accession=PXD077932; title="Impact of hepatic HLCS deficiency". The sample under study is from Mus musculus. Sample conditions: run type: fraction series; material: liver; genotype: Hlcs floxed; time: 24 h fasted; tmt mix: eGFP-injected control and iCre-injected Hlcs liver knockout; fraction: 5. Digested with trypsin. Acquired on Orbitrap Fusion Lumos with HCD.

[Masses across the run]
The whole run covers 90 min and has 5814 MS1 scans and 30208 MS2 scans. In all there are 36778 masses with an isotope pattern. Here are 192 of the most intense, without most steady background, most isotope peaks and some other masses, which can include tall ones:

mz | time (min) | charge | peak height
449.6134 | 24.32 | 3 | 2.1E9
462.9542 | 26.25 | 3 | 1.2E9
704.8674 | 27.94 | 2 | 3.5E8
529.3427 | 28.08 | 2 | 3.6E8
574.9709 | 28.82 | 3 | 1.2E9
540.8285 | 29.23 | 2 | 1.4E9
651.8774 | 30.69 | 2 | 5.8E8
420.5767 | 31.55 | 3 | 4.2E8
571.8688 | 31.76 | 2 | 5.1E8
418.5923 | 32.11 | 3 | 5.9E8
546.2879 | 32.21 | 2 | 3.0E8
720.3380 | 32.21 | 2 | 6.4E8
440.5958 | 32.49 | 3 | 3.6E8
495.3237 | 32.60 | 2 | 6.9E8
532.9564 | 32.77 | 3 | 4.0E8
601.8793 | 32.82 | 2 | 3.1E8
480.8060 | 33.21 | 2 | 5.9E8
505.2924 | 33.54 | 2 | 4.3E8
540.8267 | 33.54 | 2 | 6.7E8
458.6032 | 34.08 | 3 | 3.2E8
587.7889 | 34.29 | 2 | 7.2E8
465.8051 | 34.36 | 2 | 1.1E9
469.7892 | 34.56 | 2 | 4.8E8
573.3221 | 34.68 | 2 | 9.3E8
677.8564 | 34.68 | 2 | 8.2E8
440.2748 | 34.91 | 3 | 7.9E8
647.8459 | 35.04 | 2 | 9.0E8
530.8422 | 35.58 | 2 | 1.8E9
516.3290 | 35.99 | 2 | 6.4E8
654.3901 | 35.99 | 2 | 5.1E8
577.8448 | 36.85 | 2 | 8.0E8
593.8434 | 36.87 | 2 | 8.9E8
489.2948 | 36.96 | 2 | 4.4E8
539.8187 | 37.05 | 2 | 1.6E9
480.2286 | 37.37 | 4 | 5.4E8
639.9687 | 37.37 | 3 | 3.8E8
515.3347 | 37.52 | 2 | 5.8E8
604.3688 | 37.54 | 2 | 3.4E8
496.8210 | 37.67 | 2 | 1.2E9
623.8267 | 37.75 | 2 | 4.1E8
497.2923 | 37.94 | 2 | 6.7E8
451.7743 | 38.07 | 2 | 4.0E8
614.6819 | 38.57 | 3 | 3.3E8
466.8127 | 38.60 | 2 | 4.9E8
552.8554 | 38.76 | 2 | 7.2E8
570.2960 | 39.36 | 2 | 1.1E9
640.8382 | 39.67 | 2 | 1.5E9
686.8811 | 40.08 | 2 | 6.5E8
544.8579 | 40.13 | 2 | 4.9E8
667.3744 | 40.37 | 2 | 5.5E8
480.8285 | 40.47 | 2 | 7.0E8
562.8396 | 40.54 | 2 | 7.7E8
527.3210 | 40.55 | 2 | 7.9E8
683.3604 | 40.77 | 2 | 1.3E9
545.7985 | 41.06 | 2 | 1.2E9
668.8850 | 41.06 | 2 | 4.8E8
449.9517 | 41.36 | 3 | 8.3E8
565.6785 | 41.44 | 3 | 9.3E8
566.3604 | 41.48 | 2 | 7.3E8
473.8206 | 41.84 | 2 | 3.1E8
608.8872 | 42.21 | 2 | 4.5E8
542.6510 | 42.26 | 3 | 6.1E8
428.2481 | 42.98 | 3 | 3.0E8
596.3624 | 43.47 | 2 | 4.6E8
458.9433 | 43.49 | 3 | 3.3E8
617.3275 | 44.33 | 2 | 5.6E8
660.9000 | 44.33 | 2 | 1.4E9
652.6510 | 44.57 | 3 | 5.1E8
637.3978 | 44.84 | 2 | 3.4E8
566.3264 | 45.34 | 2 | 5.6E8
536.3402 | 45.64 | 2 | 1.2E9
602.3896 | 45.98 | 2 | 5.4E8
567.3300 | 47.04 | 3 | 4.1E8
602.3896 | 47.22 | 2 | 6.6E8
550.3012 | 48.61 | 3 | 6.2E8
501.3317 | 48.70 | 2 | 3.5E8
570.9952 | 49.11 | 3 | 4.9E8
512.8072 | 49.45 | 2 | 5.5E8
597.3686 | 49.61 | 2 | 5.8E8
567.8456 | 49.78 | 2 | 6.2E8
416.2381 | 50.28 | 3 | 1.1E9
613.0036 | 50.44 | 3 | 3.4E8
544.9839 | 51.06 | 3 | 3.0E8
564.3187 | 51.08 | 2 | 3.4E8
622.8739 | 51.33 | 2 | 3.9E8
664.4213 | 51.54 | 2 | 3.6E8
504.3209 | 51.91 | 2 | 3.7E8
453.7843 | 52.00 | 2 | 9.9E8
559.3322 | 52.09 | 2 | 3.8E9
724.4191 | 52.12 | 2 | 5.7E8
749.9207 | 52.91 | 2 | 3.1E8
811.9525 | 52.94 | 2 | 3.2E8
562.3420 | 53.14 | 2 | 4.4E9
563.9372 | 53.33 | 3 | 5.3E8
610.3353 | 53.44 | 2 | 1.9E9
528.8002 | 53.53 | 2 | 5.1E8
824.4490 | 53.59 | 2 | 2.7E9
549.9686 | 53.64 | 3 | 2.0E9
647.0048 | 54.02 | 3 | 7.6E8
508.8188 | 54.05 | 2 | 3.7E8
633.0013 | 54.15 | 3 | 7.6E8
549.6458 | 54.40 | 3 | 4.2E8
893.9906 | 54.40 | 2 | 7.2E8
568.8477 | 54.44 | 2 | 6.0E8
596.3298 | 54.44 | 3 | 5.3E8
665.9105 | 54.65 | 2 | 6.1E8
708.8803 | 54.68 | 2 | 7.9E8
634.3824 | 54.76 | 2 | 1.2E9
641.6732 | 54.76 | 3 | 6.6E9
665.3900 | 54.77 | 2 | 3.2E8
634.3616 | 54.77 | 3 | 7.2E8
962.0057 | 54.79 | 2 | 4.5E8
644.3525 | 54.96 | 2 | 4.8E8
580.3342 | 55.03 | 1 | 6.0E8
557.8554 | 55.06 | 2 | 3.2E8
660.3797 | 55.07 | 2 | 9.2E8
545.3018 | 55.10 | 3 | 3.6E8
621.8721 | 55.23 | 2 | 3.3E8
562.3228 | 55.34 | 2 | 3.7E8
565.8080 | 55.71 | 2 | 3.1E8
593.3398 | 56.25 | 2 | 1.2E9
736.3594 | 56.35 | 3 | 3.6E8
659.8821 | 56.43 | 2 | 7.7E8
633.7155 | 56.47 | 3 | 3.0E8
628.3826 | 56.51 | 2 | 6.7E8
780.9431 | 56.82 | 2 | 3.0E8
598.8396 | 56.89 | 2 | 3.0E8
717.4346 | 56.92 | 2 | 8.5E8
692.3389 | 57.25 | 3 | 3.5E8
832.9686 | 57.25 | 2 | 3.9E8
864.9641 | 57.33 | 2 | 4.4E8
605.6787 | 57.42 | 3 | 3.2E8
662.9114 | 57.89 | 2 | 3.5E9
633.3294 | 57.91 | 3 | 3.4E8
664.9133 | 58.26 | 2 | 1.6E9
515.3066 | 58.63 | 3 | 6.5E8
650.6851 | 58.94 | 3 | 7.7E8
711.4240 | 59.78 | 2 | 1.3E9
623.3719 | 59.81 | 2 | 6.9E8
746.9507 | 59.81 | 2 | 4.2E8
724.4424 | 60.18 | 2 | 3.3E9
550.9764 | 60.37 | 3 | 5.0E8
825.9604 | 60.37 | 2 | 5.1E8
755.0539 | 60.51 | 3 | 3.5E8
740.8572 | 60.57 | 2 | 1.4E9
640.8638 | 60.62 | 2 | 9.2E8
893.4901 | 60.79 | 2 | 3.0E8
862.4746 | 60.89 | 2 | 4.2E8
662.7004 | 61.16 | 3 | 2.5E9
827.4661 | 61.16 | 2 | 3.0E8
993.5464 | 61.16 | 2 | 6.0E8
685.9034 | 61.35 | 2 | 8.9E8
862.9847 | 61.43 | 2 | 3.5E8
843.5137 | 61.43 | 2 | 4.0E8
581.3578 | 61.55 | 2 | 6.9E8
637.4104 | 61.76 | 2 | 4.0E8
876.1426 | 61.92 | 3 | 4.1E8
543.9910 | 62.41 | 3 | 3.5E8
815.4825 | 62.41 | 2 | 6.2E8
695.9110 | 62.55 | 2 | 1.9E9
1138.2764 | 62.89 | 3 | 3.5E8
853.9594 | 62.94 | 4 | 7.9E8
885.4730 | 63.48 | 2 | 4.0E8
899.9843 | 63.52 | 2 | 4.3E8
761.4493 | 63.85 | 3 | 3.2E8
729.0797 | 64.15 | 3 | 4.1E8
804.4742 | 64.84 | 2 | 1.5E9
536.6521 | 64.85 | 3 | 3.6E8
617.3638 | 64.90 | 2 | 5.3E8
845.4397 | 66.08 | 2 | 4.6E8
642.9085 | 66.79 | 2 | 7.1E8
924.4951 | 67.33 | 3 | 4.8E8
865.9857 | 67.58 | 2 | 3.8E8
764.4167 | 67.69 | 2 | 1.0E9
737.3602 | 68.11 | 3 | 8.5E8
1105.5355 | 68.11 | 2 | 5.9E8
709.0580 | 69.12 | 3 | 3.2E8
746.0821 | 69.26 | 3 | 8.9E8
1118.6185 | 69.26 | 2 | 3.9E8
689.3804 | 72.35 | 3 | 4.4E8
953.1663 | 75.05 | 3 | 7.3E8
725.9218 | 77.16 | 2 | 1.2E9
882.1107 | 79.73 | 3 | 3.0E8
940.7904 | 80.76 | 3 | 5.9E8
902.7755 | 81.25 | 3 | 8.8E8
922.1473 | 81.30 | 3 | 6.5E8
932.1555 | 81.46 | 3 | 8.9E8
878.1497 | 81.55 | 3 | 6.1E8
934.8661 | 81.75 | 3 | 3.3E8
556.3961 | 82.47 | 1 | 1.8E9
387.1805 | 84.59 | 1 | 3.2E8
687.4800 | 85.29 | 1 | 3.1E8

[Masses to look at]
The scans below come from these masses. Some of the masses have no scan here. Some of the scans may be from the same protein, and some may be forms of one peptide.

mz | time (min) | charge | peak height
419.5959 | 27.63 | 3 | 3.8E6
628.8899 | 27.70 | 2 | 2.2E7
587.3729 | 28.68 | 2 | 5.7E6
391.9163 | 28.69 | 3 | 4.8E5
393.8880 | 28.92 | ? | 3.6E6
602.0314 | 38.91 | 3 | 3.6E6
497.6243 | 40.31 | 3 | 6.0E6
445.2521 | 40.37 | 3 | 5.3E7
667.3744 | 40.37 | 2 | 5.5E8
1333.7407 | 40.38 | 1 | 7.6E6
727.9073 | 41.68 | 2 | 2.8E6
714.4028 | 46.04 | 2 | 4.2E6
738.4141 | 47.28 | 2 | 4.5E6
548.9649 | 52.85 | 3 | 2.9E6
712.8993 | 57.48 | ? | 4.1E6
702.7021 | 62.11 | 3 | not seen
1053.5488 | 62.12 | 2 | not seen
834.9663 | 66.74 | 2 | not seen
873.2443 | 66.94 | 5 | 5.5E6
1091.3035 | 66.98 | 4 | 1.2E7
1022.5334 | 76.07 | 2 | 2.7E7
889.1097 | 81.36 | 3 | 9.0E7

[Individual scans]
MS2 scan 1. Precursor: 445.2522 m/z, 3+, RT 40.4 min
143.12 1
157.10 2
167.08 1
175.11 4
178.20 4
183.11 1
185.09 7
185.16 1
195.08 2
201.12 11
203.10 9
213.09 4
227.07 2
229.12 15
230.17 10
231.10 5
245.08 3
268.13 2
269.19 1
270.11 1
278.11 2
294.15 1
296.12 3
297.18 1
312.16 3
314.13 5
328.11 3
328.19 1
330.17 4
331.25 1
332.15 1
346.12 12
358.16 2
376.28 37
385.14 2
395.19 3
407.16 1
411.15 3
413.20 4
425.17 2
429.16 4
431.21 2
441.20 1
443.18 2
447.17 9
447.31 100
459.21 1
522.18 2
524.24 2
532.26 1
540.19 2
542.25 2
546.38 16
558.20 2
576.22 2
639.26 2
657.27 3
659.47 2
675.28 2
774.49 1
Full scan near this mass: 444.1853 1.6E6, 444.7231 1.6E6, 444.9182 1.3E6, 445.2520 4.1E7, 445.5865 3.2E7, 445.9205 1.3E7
Interpreted peaks: 376.28 is y1+ +K(tmt); 447.31 is y2+ +A; 546.38 is y3+ +V; 659.47 is y4+ +L; 774.49 is y5+ +D; 229.12 is b2+ +VE; 330.17 is b3+ +T; 431.21 is b4+ +T; 675.28 is b6+ +ED; 312.16 is b3-H2O+; 413.20 is b4-H2O+; 542.25 is b5-H2O+; 657.27 is b6-H2O+; 201.12 is a2+; 175.11 is int TT-CO; 185.09 is int TT-H2O; 203.10 is int TT; 213.09 is int ET-H2O; 227.07 is int ED-H2O; 231.10 is int ET; 245.08 is int ED; 314.13 is int ETT-H2O; 328.11 is int TED-H2O; 328.19 is int DLV; 332.15 is int ETT; 346.12 is int TED; 358.16 is int EDL; 447.17 is int TTED; 459.21 is int TEDL; 230.17 is intact tag
Putative peptide: VETTEDLVAK(tmt)
Match probability: 0.99
Protein: Electron transfer flavoprotein subunit beta (Etfb, Q9DCW4)

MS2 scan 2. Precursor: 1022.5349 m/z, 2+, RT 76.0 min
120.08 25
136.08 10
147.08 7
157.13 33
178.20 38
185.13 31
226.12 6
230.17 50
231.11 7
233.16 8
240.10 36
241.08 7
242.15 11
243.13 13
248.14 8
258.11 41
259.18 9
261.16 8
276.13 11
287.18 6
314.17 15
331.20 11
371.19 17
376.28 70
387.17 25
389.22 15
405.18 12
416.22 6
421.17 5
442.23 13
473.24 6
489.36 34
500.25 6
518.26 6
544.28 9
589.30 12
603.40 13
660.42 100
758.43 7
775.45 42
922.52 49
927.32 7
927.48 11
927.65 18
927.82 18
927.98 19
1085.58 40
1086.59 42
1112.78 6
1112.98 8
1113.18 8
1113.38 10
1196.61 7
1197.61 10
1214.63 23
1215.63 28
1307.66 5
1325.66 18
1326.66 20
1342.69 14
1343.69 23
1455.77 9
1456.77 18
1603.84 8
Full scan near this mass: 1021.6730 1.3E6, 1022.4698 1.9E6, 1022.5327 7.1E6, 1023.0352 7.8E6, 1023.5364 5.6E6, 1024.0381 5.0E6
Interpreted peaks: none
Putative peptide: unassigned

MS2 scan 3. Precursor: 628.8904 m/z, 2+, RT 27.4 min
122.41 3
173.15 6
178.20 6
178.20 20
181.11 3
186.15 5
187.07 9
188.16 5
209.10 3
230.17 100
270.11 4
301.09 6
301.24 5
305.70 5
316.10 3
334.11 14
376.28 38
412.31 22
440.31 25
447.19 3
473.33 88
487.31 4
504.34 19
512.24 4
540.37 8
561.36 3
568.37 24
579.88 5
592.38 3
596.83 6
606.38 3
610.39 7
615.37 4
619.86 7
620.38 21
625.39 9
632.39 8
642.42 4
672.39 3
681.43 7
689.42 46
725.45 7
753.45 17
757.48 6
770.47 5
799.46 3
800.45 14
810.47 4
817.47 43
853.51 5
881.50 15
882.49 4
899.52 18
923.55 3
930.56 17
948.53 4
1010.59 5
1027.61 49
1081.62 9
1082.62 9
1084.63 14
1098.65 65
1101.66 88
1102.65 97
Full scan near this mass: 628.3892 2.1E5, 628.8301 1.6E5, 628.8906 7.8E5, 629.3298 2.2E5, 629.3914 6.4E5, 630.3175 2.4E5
Interpreted peaks: 376.28 is y1+ +K(tmt); 504.34 is y2+ +Q; 632.39 is y3+ +Q; 689.42 is y4+ +G; 817.47 is y5+ +Q; 930.56 is y6+ +I; 440.31 is b2+ +(tmt)-PI; 568.37 is b3+ +Q; 625.39 is b4+ +G; 753.45 is b5+ +Q; 881.50 is b6+ +Q; 487.31 is y2-NH3+; 615.37 is y3-NH3+; 672.39 is y4-NH3+; 800.45 is y5-NH3+; 412.31 is a2+; 540.37 is a3+; 725.45 is a5+; 853.51 is a6+; 620.38 is prec-NH3++; 230.17 is intact tag
Putative peptide: (tmt)-PIQGQQK(tmt)
Match probability: 0.99
Protein: Succinate dehydrogenase [ubiquinone] flavoprotein subunit, mitochondrial (Sdha, Q8K2B3)

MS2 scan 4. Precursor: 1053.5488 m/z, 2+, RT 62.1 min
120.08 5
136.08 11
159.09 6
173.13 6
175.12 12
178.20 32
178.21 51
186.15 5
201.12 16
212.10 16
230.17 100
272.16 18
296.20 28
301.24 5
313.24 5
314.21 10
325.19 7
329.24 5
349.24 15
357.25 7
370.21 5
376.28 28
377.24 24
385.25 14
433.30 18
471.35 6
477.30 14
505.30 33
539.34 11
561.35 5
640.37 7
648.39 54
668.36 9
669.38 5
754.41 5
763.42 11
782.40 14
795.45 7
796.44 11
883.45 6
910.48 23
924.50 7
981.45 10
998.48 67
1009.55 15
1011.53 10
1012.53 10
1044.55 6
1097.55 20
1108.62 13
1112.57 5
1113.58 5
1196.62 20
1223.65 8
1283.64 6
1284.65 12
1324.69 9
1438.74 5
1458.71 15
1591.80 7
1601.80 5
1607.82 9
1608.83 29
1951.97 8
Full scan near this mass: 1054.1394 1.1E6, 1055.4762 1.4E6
Interpreted peaks: 376.28 is y1+ +K(tmt); 433.30 is y2+ +G; 561.35 is y3+ +Q; 648.39 is y4+ +S; 763.42 is y5+ +D; 910.48 is y6+ +F; 1009.55 is y7+ +V; 1108.62 is y8+ +V; 1223.65 is y9+ +D; 1324.69 is y10+ +T; 1438.74 is y11+ +N; 1601.80 is y12+ +Y; 377.24 is b1+ +(tmt)-F; 505.30 is b2+ +Q; 668.36 is b3+ +Y; 782.40 is b4+ +N; 883.45 is b5+ +T; 998.48 is b6+ +D; 1097.55 is b7+ +V; 1196.62 is b8+ +V; 1458.71 is b10+ +FD; 981.45 is b6-NH3+; 349.24 is a1+; 477.30 is a2+; 640.37 is a3+; 754.41 is a4+; 1044.55 is prec-H2O++; 120.08 is immonium F; 136.08 is immonium Y; 230.17 is intact tag
Putative peptide: (tmt)-FQYNTDVVFDSQGK(tmt)
Match probability: 0.99
Protein: Pantetheinase (Vnn1, Q9Z0K8)

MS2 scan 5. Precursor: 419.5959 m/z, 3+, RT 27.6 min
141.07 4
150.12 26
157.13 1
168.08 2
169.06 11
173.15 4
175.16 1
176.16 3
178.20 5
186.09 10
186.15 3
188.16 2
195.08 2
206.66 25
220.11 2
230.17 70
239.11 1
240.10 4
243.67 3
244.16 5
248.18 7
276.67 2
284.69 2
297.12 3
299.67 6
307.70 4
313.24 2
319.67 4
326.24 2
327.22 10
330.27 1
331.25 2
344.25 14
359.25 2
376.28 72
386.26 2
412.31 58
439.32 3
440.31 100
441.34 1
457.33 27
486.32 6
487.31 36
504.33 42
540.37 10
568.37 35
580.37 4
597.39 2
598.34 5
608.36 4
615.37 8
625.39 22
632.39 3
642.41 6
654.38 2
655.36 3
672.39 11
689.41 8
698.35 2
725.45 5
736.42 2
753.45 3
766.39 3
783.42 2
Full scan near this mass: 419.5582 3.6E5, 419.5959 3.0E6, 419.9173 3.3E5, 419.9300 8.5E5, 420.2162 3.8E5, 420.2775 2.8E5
The same neutral mass as scan 3, in a different charge state and at about the same time. The peaks in common include that scan's b2+, b3+, b4+, b5+, y1+, y2+, y3+ and y4+.
Interpreted peaks: 376.28 is y1+ +K(tmt); 504.33 is y2+ +Q; 632.39 is y3+ +Q; 689.41 is y4+ +G; 327.22 is b1+ +(tmt)-P; 440.31 is b2+ +I; 568.37 is b3+ +Q; 625.39 is b4+ +G; 753.45 is b5+ +Q; 359.25 is y1-NH3+; 486.32 is y2-H2O+; 487.31 is y2-NH3+; 244.16 is y2-NH3++; 615.37 is y3-NH3+; 672.39 is y4-NH3+; 608.36 is b4-NH3+; 736.42 is b5-NH3+; 412.31 is a2+; 540.37 is a3+; 597.39 is a4+; 725.45 is a5+; 186.09 is int QG; 230.17 is intact tag
Putative peptide: (tmt)-PIQGQQK(tmt)
Match probability: 0.99
Protein: Succinate dehydrogenase [ubiquinone] flavoprotein subunit, mitochondrial (Sdha, Q8K2B3)

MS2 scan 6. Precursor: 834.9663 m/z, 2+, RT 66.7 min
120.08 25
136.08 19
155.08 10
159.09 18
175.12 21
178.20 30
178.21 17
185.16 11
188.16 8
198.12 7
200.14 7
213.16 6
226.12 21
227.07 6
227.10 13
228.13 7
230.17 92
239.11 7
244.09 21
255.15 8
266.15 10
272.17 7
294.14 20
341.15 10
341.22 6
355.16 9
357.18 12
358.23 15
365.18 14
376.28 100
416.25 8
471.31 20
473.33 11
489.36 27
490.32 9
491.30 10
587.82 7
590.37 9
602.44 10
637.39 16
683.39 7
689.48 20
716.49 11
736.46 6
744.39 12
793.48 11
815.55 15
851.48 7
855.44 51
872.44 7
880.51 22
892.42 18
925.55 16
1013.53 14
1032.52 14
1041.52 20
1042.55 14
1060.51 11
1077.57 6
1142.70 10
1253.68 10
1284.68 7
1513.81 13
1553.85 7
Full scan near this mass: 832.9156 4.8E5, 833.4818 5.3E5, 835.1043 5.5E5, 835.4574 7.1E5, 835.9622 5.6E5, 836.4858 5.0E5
Interpreted peaks: 175.12 is y1+ +R; 272.17 is y2+ +P; 925.55 is y8+; 1253.68 is y11+ +VND; 416.25 is b1+ +(tmt)-W; 744.39 is b4+ +VND; 872.44 is b5+ +Q; 1042.55 is b7+ +LG; 1284.68 is b9+ +IE; 255.15 is y2-NH3+; 159.09 is immonium W; 230.17 is intact tag
Putative peptide: (tmt)-WVNDQLGIELPR
Match probability: 0.90
Protein: Complement C1s-1 subcomponent (C1s2, Q8CFG8) (or a close relative)

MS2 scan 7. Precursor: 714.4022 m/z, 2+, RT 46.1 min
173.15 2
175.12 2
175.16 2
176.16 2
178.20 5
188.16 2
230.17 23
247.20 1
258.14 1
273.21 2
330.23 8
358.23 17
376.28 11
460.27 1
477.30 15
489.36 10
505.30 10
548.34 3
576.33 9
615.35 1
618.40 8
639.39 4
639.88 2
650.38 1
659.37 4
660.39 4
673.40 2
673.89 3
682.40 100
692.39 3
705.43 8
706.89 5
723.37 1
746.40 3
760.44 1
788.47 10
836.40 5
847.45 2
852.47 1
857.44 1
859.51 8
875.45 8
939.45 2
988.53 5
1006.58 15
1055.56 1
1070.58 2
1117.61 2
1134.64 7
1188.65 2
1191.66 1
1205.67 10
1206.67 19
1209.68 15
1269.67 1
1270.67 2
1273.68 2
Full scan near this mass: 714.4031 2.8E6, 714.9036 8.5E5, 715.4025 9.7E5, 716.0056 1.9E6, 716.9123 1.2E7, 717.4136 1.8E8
Interpreted peaks: 376.28 is y1+ +K(tmt); 489.36 is y2+ +L; 618.40 is y3+ +E; 705.43 is y4+ +S; 852.47 is y5+ +M(ox); 1070.58 is y7+ +FA; 358.23 is b1+ +(tmt)-Q; 505.30 is b2+ +F; 576.33 is b3+ +A; 723.37 is b4+ +M(ox); 939.45 is b6+ +SE; 788.47 is y5-CH4SO+; 859.51 is y6-CH4SO+; 1006.58 is y7-CH4SO+; 659.37 is b4-CH4SO+; 746.40 is b5-CH4SO+; 875.45 is b6-CH4SO+; 988.53 is b7-CH4SO+; 330.23 is a1+; 477.30 is a2+; 548.34 is a3+; 682.40 is prec-CH4SO++; 230.17 is intact tag
Putative peptide: (tmt)-QFAM(ox)SELK(tmt)
Match probability: 0.99
Protein: Cytochrome P450 4A10 (Cyp4a10, O88833)

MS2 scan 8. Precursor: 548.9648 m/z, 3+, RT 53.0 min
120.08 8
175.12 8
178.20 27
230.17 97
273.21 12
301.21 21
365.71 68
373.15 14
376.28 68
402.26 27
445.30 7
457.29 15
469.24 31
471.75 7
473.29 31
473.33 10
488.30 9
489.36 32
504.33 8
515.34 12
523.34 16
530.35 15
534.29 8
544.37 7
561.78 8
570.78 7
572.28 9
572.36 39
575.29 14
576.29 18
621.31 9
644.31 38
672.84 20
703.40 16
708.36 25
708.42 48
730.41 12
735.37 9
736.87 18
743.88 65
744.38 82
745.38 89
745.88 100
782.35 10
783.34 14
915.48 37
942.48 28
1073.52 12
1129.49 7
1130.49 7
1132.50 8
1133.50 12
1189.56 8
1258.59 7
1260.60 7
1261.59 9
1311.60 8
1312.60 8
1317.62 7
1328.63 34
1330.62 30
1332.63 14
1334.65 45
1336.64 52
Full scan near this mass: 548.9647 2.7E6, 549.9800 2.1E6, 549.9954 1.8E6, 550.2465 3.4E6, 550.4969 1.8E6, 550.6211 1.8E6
Interpreted peaks: none
Putative peptide: unknown

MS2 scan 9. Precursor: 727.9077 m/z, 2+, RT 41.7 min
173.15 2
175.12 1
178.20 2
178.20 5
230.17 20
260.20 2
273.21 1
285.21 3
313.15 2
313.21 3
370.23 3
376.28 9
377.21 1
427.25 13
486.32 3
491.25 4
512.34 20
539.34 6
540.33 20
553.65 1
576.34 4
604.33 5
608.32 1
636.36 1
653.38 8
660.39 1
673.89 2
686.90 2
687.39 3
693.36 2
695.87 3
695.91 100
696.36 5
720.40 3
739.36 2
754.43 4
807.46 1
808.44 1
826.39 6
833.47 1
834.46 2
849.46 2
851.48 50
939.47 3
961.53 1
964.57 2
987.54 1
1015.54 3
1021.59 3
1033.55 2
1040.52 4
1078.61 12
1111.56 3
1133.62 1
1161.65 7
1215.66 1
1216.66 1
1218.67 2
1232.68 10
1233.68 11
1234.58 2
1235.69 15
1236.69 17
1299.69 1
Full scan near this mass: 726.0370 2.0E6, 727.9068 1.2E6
Interpreted peaks: 376.28 is y1+ +K(tmt); 539.34 is y2+ +Y; 653.38 is y3+ +N; 754.43 is y4+ +T; 851.48 is y5+ +P; 964.57 is y6+ +I; 1021.59 is y7+ +G; 1078.61 is y8+ +G; 377.21 is b1+ +(tmt)-M(ox); 491.25 is b3+ +GG; 604.33 is b4+ +I; 636.36 is y3-NH3+; 833.47 is y5-H2O+; 834.46 is y5-NH3+; 370.23 is b2-CH4SO+; 427.25 is b3-CH4SO+; 540.33 is b4-CH4SO+; 1015.54 is b8-CH4SO+; 576.34 is a4+; 695.91 is prec-CH4SO++; 313.15 is int PTN; 230.17 is intact tag
Putative peptide: (tmt)-M(ox)GGIPTNYK(tmt)
Match probability: 0.99
Protein: Succinate dehydrogenase [ubiquinone] flavoprotein subunit, mitochondrial (Sdha, Q8K2B3)

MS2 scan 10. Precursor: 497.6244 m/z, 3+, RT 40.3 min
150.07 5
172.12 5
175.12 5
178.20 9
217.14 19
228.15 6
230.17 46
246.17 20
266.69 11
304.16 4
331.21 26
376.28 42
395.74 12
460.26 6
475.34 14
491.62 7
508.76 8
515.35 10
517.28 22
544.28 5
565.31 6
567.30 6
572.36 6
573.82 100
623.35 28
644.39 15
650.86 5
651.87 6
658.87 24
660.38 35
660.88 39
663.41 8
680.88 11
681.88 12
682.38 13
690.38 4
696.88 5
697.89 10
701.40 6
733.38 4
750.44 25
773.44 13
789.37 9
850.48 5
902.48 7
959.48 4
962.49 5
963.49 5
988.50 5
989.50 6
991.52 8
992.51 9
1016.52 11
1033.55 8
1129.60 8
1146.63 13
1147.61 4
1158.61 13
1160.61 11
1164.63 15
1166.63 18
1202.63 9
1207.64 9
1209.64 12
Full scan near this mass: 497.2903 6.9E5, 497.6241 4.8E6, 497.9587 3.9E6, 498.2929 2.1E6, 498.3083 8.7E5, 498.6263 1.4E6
Interpreted peaks: 376.28 is y1+ +K(tmt); 266.69 is y2++ +R; 395.74 is y4++ +EE; 460.26 is y5++ +E; 572.36 is b3+ +(tmt)-TQL; 701.40 is b4+ +E; 959.48 is b6+ +EE; 515.35 is y2-NH3+; 644.39 is y3-NH3+; 773.44 is y4-NH3+; 902.48 is y5-NH3+; 491.62 is prec-H2O+++; 230.17 is intact tag
Putative peptide: (tmt)-TQLEEERK(tmt)
Match probability: 0.99
Protein: Envoplakin (Evpl, Q9D952)

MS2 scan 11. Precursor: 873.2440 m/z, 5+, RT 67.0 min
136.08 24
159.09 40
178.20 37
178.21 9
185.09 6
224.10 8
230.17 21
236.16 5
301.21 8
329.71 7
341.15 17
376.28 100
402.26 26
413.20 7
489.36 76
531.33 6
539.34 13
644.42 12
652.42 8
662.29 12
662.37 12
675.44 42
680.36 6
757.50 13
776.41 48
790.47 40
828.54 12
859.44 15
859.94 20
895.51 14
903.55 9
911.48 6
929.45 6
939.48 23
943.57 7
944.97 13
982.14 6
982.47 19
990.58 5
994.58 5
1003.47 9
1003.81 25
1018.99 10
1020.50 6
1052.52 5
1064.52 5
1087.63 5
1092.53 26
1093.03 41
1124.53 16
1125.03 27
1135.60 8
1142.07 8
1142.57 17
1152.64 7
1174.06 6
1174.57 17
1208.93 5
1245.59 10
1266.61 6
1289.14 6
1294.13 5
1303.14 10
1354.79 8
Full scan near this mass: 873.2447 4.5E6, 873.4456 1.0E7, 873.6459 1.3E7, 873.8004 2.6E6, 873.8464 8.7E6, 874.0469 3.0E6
Interpreted peaks: 376.28 is y1+ +K(tmt); 489.36 is y2+ +L; 675.44 is y3+ +W; 790.47 is y4+ +D; 903.55 is y5+ +L; 990.58 is y6+ +S; 1087.63 is y7+ +P; 1354.79 is y10+ +PLG; 301.21 is b1+ +(tmt)-A; 402.26 is b2+ +T; 662.37 is b4+ +PY; 776.41 is b5+ +N; 939.48 is b6+ +Y; 1135.60 is b8+ +PV; 859.44 is b13++; 944.97 is b15++ +GN; 1124.53 is b18++ +M(ox)PD; 1174.06 is b19++ +V; 1003.47 is b25+++; 1092.53 is b28+++ +PLG; 329.71 is y3-NH3++; 911.48 is a6+; 185.09 is int PS; 341.15 is int PQD; 413.20 is int PSLD; 662.29 is int PSHPQD; 136.08 is immonium Y; 159.09 is immonium W; 230.17 is intact tag; 859.94 is b13++ M+1; 1003.81 is b25+++ M+1; 1125.03 is b18++ M+1; 1174.57 is b19++ M+1
Putative peptide: (tmt)-ATPYNYPVPVRDDGNM(ox)PDVPSHPQDPLGPSLDWLK(tmt)
Match probability: 0.99
Protein: NADH dehydrogenase [ubiquinone] 1 alpha subcomplex subunit 3 (Ndufa3, Q9CQ91)
Apparently also in the isolation window: (tmt)-TTVLLADM(ox)NDFGTVNEIYK(tmt) [z=3] - 531.33 is b3+; 539.34 is y2+; 644.42 is b4+; 652.42 is y3+; 757.50 is b5+; 828.54 is b6+; 895.51 is y5+; 943.57 is b7+; 994.58 is y6+; 1152.64 is y8+

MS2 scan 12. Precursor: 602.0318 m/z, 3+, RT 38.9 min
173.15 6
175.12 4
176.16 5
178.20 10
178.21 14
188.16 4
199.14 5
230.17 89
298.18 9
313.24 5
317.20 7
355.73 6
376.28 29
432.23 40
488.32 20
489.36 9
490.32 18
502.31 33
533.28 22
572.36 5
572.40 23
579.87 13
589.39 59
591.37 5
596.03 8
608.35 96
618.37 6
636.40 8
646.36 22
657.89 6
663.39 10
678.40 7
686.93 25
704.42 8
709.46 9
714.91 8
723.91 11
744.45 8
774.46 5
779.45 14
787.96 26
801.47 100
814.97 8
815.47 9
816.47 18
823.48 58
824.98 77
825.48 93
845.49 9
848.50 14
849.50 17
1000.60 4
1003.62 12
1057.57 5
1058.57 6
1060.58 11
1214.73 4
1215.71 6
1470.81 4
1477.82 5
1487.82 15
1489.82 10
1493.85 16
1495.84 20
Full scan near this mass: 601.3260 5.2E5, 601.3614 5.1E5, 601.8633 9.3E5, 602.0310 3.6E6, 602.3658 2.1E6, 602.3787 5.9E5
Interpreted peaks: 376.28 is y1+ +K(tmt); 490.32 is y2+ +N; 589.39 is y3+ +V; 704.42 is y4+ +D; 801.47 is y5+ +P; 579.87 is y6++ +K(tmt); 636.40 is y7++ +I; 686.93 is y8++ +T; 744.45 is y9++ +D; 317.20 is b1+ +(tmt)-S; 432.23 is b2+ +D; 533.28 is b3+ +T; 646.36 is b4+ +I; 1003.62 is b5+ +K(tmt); 502.31 is b5++; 1215.71 is b7+ +PD; 608.35 is b7++; 657.89 is b8++ +V; 714.91 is b9++ +N; 572.36 is y3-NH3+; 618.37 is a4+; 596.03 is prec-H2O+++; 572.40 is int TIK(tmt); 230.17 is intact tag
Putative peptide: (tmt)-SDTIK(tmt)PDVNK(tmt)
Match probability: 0.99
Protein: Peroxiredoxin-1 (Prdx1, P35700)

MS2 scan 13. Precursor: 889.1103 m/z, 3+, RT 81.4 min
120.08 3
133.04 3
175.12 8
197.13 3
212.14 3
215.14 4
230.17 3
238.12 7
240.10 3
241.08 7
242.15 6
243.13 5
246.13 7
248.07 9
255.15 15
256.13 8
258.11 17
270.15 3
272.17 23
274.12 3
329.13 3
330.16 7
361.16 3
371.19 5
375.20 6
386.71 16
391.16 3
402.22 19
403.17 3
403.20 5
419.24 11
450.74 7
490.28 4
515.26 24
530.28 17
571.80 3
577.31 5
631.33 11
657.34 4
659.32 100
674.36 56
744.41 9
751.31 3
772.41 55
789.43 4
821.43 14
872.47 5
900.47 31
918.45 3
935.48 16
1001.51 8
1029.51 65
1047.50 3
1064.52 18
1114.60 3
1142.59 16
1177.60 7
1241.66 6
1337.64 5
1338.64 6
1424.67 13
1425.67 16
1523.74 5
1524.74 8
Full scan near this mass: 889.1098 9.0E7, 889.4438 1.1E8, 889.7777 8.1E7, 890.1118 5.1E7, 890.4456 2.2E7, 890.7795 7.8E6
Interpreted peaks: 175.12 is y1+ +R; 272.17 is y2+ +P; 419.24 is y3+ +F; 490.28 is y4+ +A; 577.31 is y5+ +S; 674.36 is y6+ +P; 821.43 is y7+ +F; 935.48 is y8+ +N; 1064.52 is y9+ +E; 1177.60 is y10+ +I; 1337.64 is y11+ +C(cam); 1424.67 is y12+ +S; 1523.74 is y13+ +V; 402.22 is b2+ +(tmt)-GD; 530.28 is b3+ +Q; 659.32 is b4+ +E; 772.41 is b5+ +L; 900.47 is b6+ +Q; 1029.51 is b7+ +E; 1142.59 is b8+ +I; 1241.66 is b9+ +V; 255.15 is y2-NH3+; 657.34 is y6-NH3+; 918.45 is y8-NH3+; 1047.50 is y9-NH3+; 631.33 is a4+; 744.41 is a5+; 872.47 is a6+; 1001.51 is a7+; 1114.60 is a8+; 215.14 is int EL-CO; 238.12 is int PSA-H2O; 240.10 is int QE-H2O; 242.15 is int LQ; 243.13 is int EL; 246.13 is int C(cam)I-CO; 248.07 is int SC(cam); 256.13 is int PSA; 258.11 is int QE; 274.12 is int C(cam)I; 361.16 is int SC(cam)I; 371.19 is int QEL; 391.16 is int ENF; 403.17 is int C(cam)IE; 403.20 is int FPSA; 120.08 is immonium F; 133.04 is immonium C(cam); 230.17 is intact tag; 1338.64 is y11+ M+1; 1425.67 is y12+ M+1; 1524.74 is y13+ M+1
Putative peptide: (tmt)-GDQELQEIVSC(cam)IENFPSAFPR
Match probability: 0.99
Protein: Cytochrome P450 4A10 (Cyp4a10, O88833)

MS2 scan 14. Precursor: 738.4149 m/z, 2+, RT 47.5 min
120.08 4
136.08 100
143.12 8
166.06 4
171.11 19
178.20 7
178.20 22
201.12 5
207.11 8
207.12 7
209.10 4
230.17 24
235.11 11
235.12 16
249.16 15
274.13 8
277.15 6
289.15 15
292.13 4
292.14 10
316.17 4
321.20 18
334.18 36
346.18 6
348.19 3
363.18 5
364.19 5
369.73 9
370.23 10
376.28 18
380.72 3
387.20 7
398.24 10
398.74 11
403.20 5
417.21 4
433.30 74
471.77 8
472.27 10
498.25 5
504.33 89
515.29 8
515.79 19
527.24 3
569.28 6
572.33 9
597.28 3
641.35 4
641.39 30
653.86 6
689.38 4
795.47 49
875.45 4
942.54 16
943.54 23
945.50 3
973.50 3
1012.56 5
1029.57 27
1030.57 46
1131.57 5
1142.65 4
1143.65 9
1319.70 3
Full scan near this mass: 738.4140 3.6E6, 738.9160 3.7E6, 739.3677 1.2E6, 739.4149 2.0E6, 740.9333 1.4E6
Interpreted peaks: 376.28 is y1+ +K(tmt); 433.30 is y2+ +G; 504.33 is y3+ +A; 641.39 is y4+ +H; 795.47 is y6+ +GP; 398.24 is y6++; 942.54 is y7+ +F; 471.77 is y7++; 1029.57 is y8+ +S; 515.29 is y8++; 1142.65 is y9+ +I; 171.11 is b2+ +VA; 334.18 is b3+ +Y; 316.17 is b3-H2O+; 143.12 is a2+; 201.12 is int IS; 207.11 is int AY-CO; 207.12 is int PH-CO; 209.10 is int HA; 235.11 is int AY; 235.12 is int PH; 249.16 is int YI-CO; 277.15 is int YI; 292.13 is int SFG; 292.14 is int GPH; 346.18 is int YIS-H2O; 348.19 is int AYI; 363.18 is int GPHA; 364.19 is int YIS; 120.08 is immonium F; 136.08 is immonium Y; 230.17 is intact tag
Putative peptide: VAYISFGPHAGK(tmt)
Match probability: 0.99
Protein: Large ribosomal subunit protein eL14 (Rpl14, Q9CR57)

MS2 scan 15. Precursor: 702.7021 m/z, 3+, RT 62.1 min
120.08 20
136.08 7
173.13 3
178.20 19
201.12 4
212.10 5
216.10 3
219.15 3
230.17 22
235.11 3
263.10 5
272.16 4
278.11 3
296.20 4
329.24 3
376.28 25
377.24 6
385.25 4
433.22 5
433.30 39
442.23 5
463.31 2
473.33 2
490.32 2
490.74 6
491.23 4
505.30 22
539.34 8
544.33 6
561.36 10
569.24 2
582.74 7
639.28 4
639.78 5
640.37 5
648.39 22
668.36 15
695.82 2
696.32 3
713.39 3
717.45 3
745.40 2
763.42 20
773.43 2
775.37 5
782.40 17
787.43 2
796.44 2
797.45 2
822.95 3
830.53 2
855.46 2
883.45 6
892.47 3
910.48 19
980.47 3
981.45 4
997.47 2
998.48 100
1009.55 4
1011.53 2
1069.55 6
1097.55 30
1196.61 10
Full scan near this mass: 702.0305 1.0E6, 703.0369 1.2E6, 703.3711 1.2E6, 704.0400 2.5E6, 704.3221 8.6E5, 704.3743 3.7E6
The same neutral mass as scan 4, at another charge and at about the same time. The peaks in common include that scan's b8+, y1+, y2+, y3+, y4+, y5+, y6+ and y7+.
Interpreted peaks: 376.28 is y1+ +K(tmt); 433.30 is y2+ +G; 561.36 is y3+ +Q; 648.39 is y4+ +S; 763.42 is y5+ +D; 910.48 is y6+ +F; 1009.55 is y7+ +V; 377.24 is b1+ +(tmt)-F; 505.30 is b2+ +Q; 668.36 is b3+ +Y; 782.40 is b4+ +N; 883.45 is b5+ +T; 998.48 is b6+ +D; 1097.55 is b7+ +V; 1196.61 is b8+ +V; 544.33 is y3-NH3+; 745.40 is y5-H2O+; 892.47 is y6-H2O+; 980.47 is b6-H2O+; 981.45 is b6-NH3+; 640.37 is a3+; 855.46 is a5+; 1069.55 is a7+; 216.10 is int NT; 235.11 is int FD-CO; 263.10 is int FD; 278.11 is int YN; 120.08 is immonium F; 136.08 is immonium Y; 230.17 is intact tag
Putative peptide: (tmt)-FQYNTDVVFDSQGK(tmt)
Match probability: 0.99
Protein: Pantetheinase (Vnn1, Q9Z0K8)

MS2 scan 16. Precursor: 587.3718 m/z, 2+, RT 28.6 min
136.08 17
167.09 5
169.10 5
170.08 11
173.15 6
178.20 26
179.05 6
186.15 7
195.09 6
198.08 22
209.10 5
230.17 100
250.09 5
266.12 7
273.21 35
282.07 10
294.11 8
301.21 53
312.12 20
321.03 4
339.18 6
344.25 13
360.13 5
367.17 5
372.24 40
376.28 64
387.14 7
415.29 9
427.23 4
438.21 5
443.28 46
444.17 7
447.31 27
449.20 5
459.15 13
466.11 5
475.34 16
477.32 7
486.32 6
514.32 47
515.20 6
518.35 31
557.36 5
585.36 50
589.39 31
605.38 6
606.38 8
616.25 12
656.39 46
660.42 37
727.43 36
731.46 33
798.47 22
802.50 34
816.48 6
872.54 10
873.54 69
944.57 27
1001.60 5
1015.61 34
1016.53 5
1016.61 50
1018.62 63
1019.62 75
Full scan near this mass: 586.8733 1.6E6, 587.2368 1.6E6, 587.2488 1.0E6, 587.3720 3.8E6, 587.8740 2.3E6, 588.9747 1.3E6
Interpreted peaks: 376.28 is y1+ +K(tmt); 447.31 is y2+ +A; 518.35 is y3+ +A; 589.39 is y4+ +A; 660.42 is y5+ +A; 731.46 is y6+ +A; 802.50 is y7+ +A; 873.54 is y8+ +A; 301.21 is b1+ +(tmt)-A; 372.24 is b2+ +A; 443.28 is b3+ +A; 514.32 is b4+ +A; 585.36 is b5+ +A; 656.39 is b6+ +A; 727.43 is b7+ +A; 798.47 is b8+ +A; 273.21 is a1+; 344.25 is a2+; 415.29 is a3+; 486.32 is a4+; 557.36 is a5+; 230.17 is intact tag
Putative peptide: (tmt)-AAAAAAAAK(tmt)
Match probability: 0.99
Protein: Large ribosomal subunit protein eL14 (Rpl14, Q9CR57) (or a close relative)

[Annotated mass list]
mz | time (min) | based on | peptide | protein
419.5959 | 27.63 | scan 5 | (tmt)-PIQGQQK(tmt) | Sdha
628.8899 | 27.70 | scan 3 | (tmt)-PIQGQQK(tmt) | Sdha
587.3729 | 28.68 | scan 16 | (tmt)-AAAAAAAAK(tmt) | Rpl14 (or a close relative)
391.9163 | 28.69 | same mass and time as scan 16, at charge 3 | (tmt)-AAAAAAAAK(tmt) | Rpl14 (or a close relative)
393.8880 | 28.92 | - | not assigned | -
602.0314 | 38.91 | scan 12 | (tmt)-SDTIK(tmt)PDVNK(tmt) | Prdx1
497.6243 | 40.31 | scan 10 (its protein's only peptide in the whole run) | (tmt)-TQLEEERK(tmt) | Evpl (rests on one peptide)
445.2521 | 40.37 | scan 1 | VETTEDLVAK(tmt) | Etfb
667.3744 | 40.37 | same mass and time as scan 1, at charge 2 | VETTEDLVAK(tmt) | Etfb
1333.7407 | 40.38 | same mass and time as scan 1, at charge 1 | VETTEDLVAK(tmt) | Etfb
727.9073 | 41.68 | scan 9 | (tmt)-M(ox)GGIPTNYK(tmt) | Sdha
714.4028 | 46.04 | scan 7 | (tmt)-QFAM(ox)SELK(tmt) | Cyp4a10
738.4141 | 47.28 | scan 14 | VAYISFGPHAGK(tmt) | Rpl14
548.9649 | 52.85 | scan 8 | not assigned | -
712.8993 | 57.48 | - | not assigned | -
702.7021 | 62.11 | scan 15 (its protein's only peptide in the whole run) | (tmt)-FQYNTDVVFDSQGK(tmt) | Vnn1 (rests on one peptide)
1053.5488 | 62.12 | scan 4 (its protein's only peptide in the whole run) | (tmt)-FQYNTDVVFDSQGK(tmt) | Vnn1 (rests on one peptide)
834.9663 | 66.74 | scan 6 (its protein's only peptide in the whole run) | (tmt)-WVNDQLGIELPR | C1s2 (or a close relative) (rests on one peptide)
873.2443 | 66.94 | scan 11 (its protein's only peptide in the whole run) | (tmt)-ATPYNYPVPVRDDGNM(ox)PDVPSHPQDPLGPSLDWLK(tmt) | Ndufa3 (rests on one peptide)
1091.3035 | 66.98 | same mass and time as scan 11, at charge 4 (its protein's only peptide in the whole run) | (tmt)-ATPYNYPVPVRDDGNM(ox)PDVPSHPQDPLGPSLDWLK(tmt) | Ndufa3 (rests on one peptide)
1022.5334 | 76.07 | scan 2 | not assigned | -
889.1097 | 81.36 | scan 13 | (tmt)-GDQELQEIVSC(cam)IENFPSAFPR | Cyp4a10

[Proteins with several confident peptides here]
- Scans 3, 5 and 9: 2 peptides of Succinate dehydrogenase [ubiquinone] flavoprotein subunit, mitochondrial (Sdha, Q8K2B3). These scans cover residues 410-418 and 609-615 of its 664 residues.
- Scans 7 and 13: 2 peptides of Cytochrome P450 4A10 (Cyp4a10, O88833). These scans cover residues 67-87 and 460-467 of its 509 residues.
- Scans 14 and 16: 2 peptides of Large ribosomal subunit protein eL14 (Rpl14, Q9CR57). These scans cover residues 12-23 and 152-160 of its 217 residues. 1 of the peptides could also come from a close relative.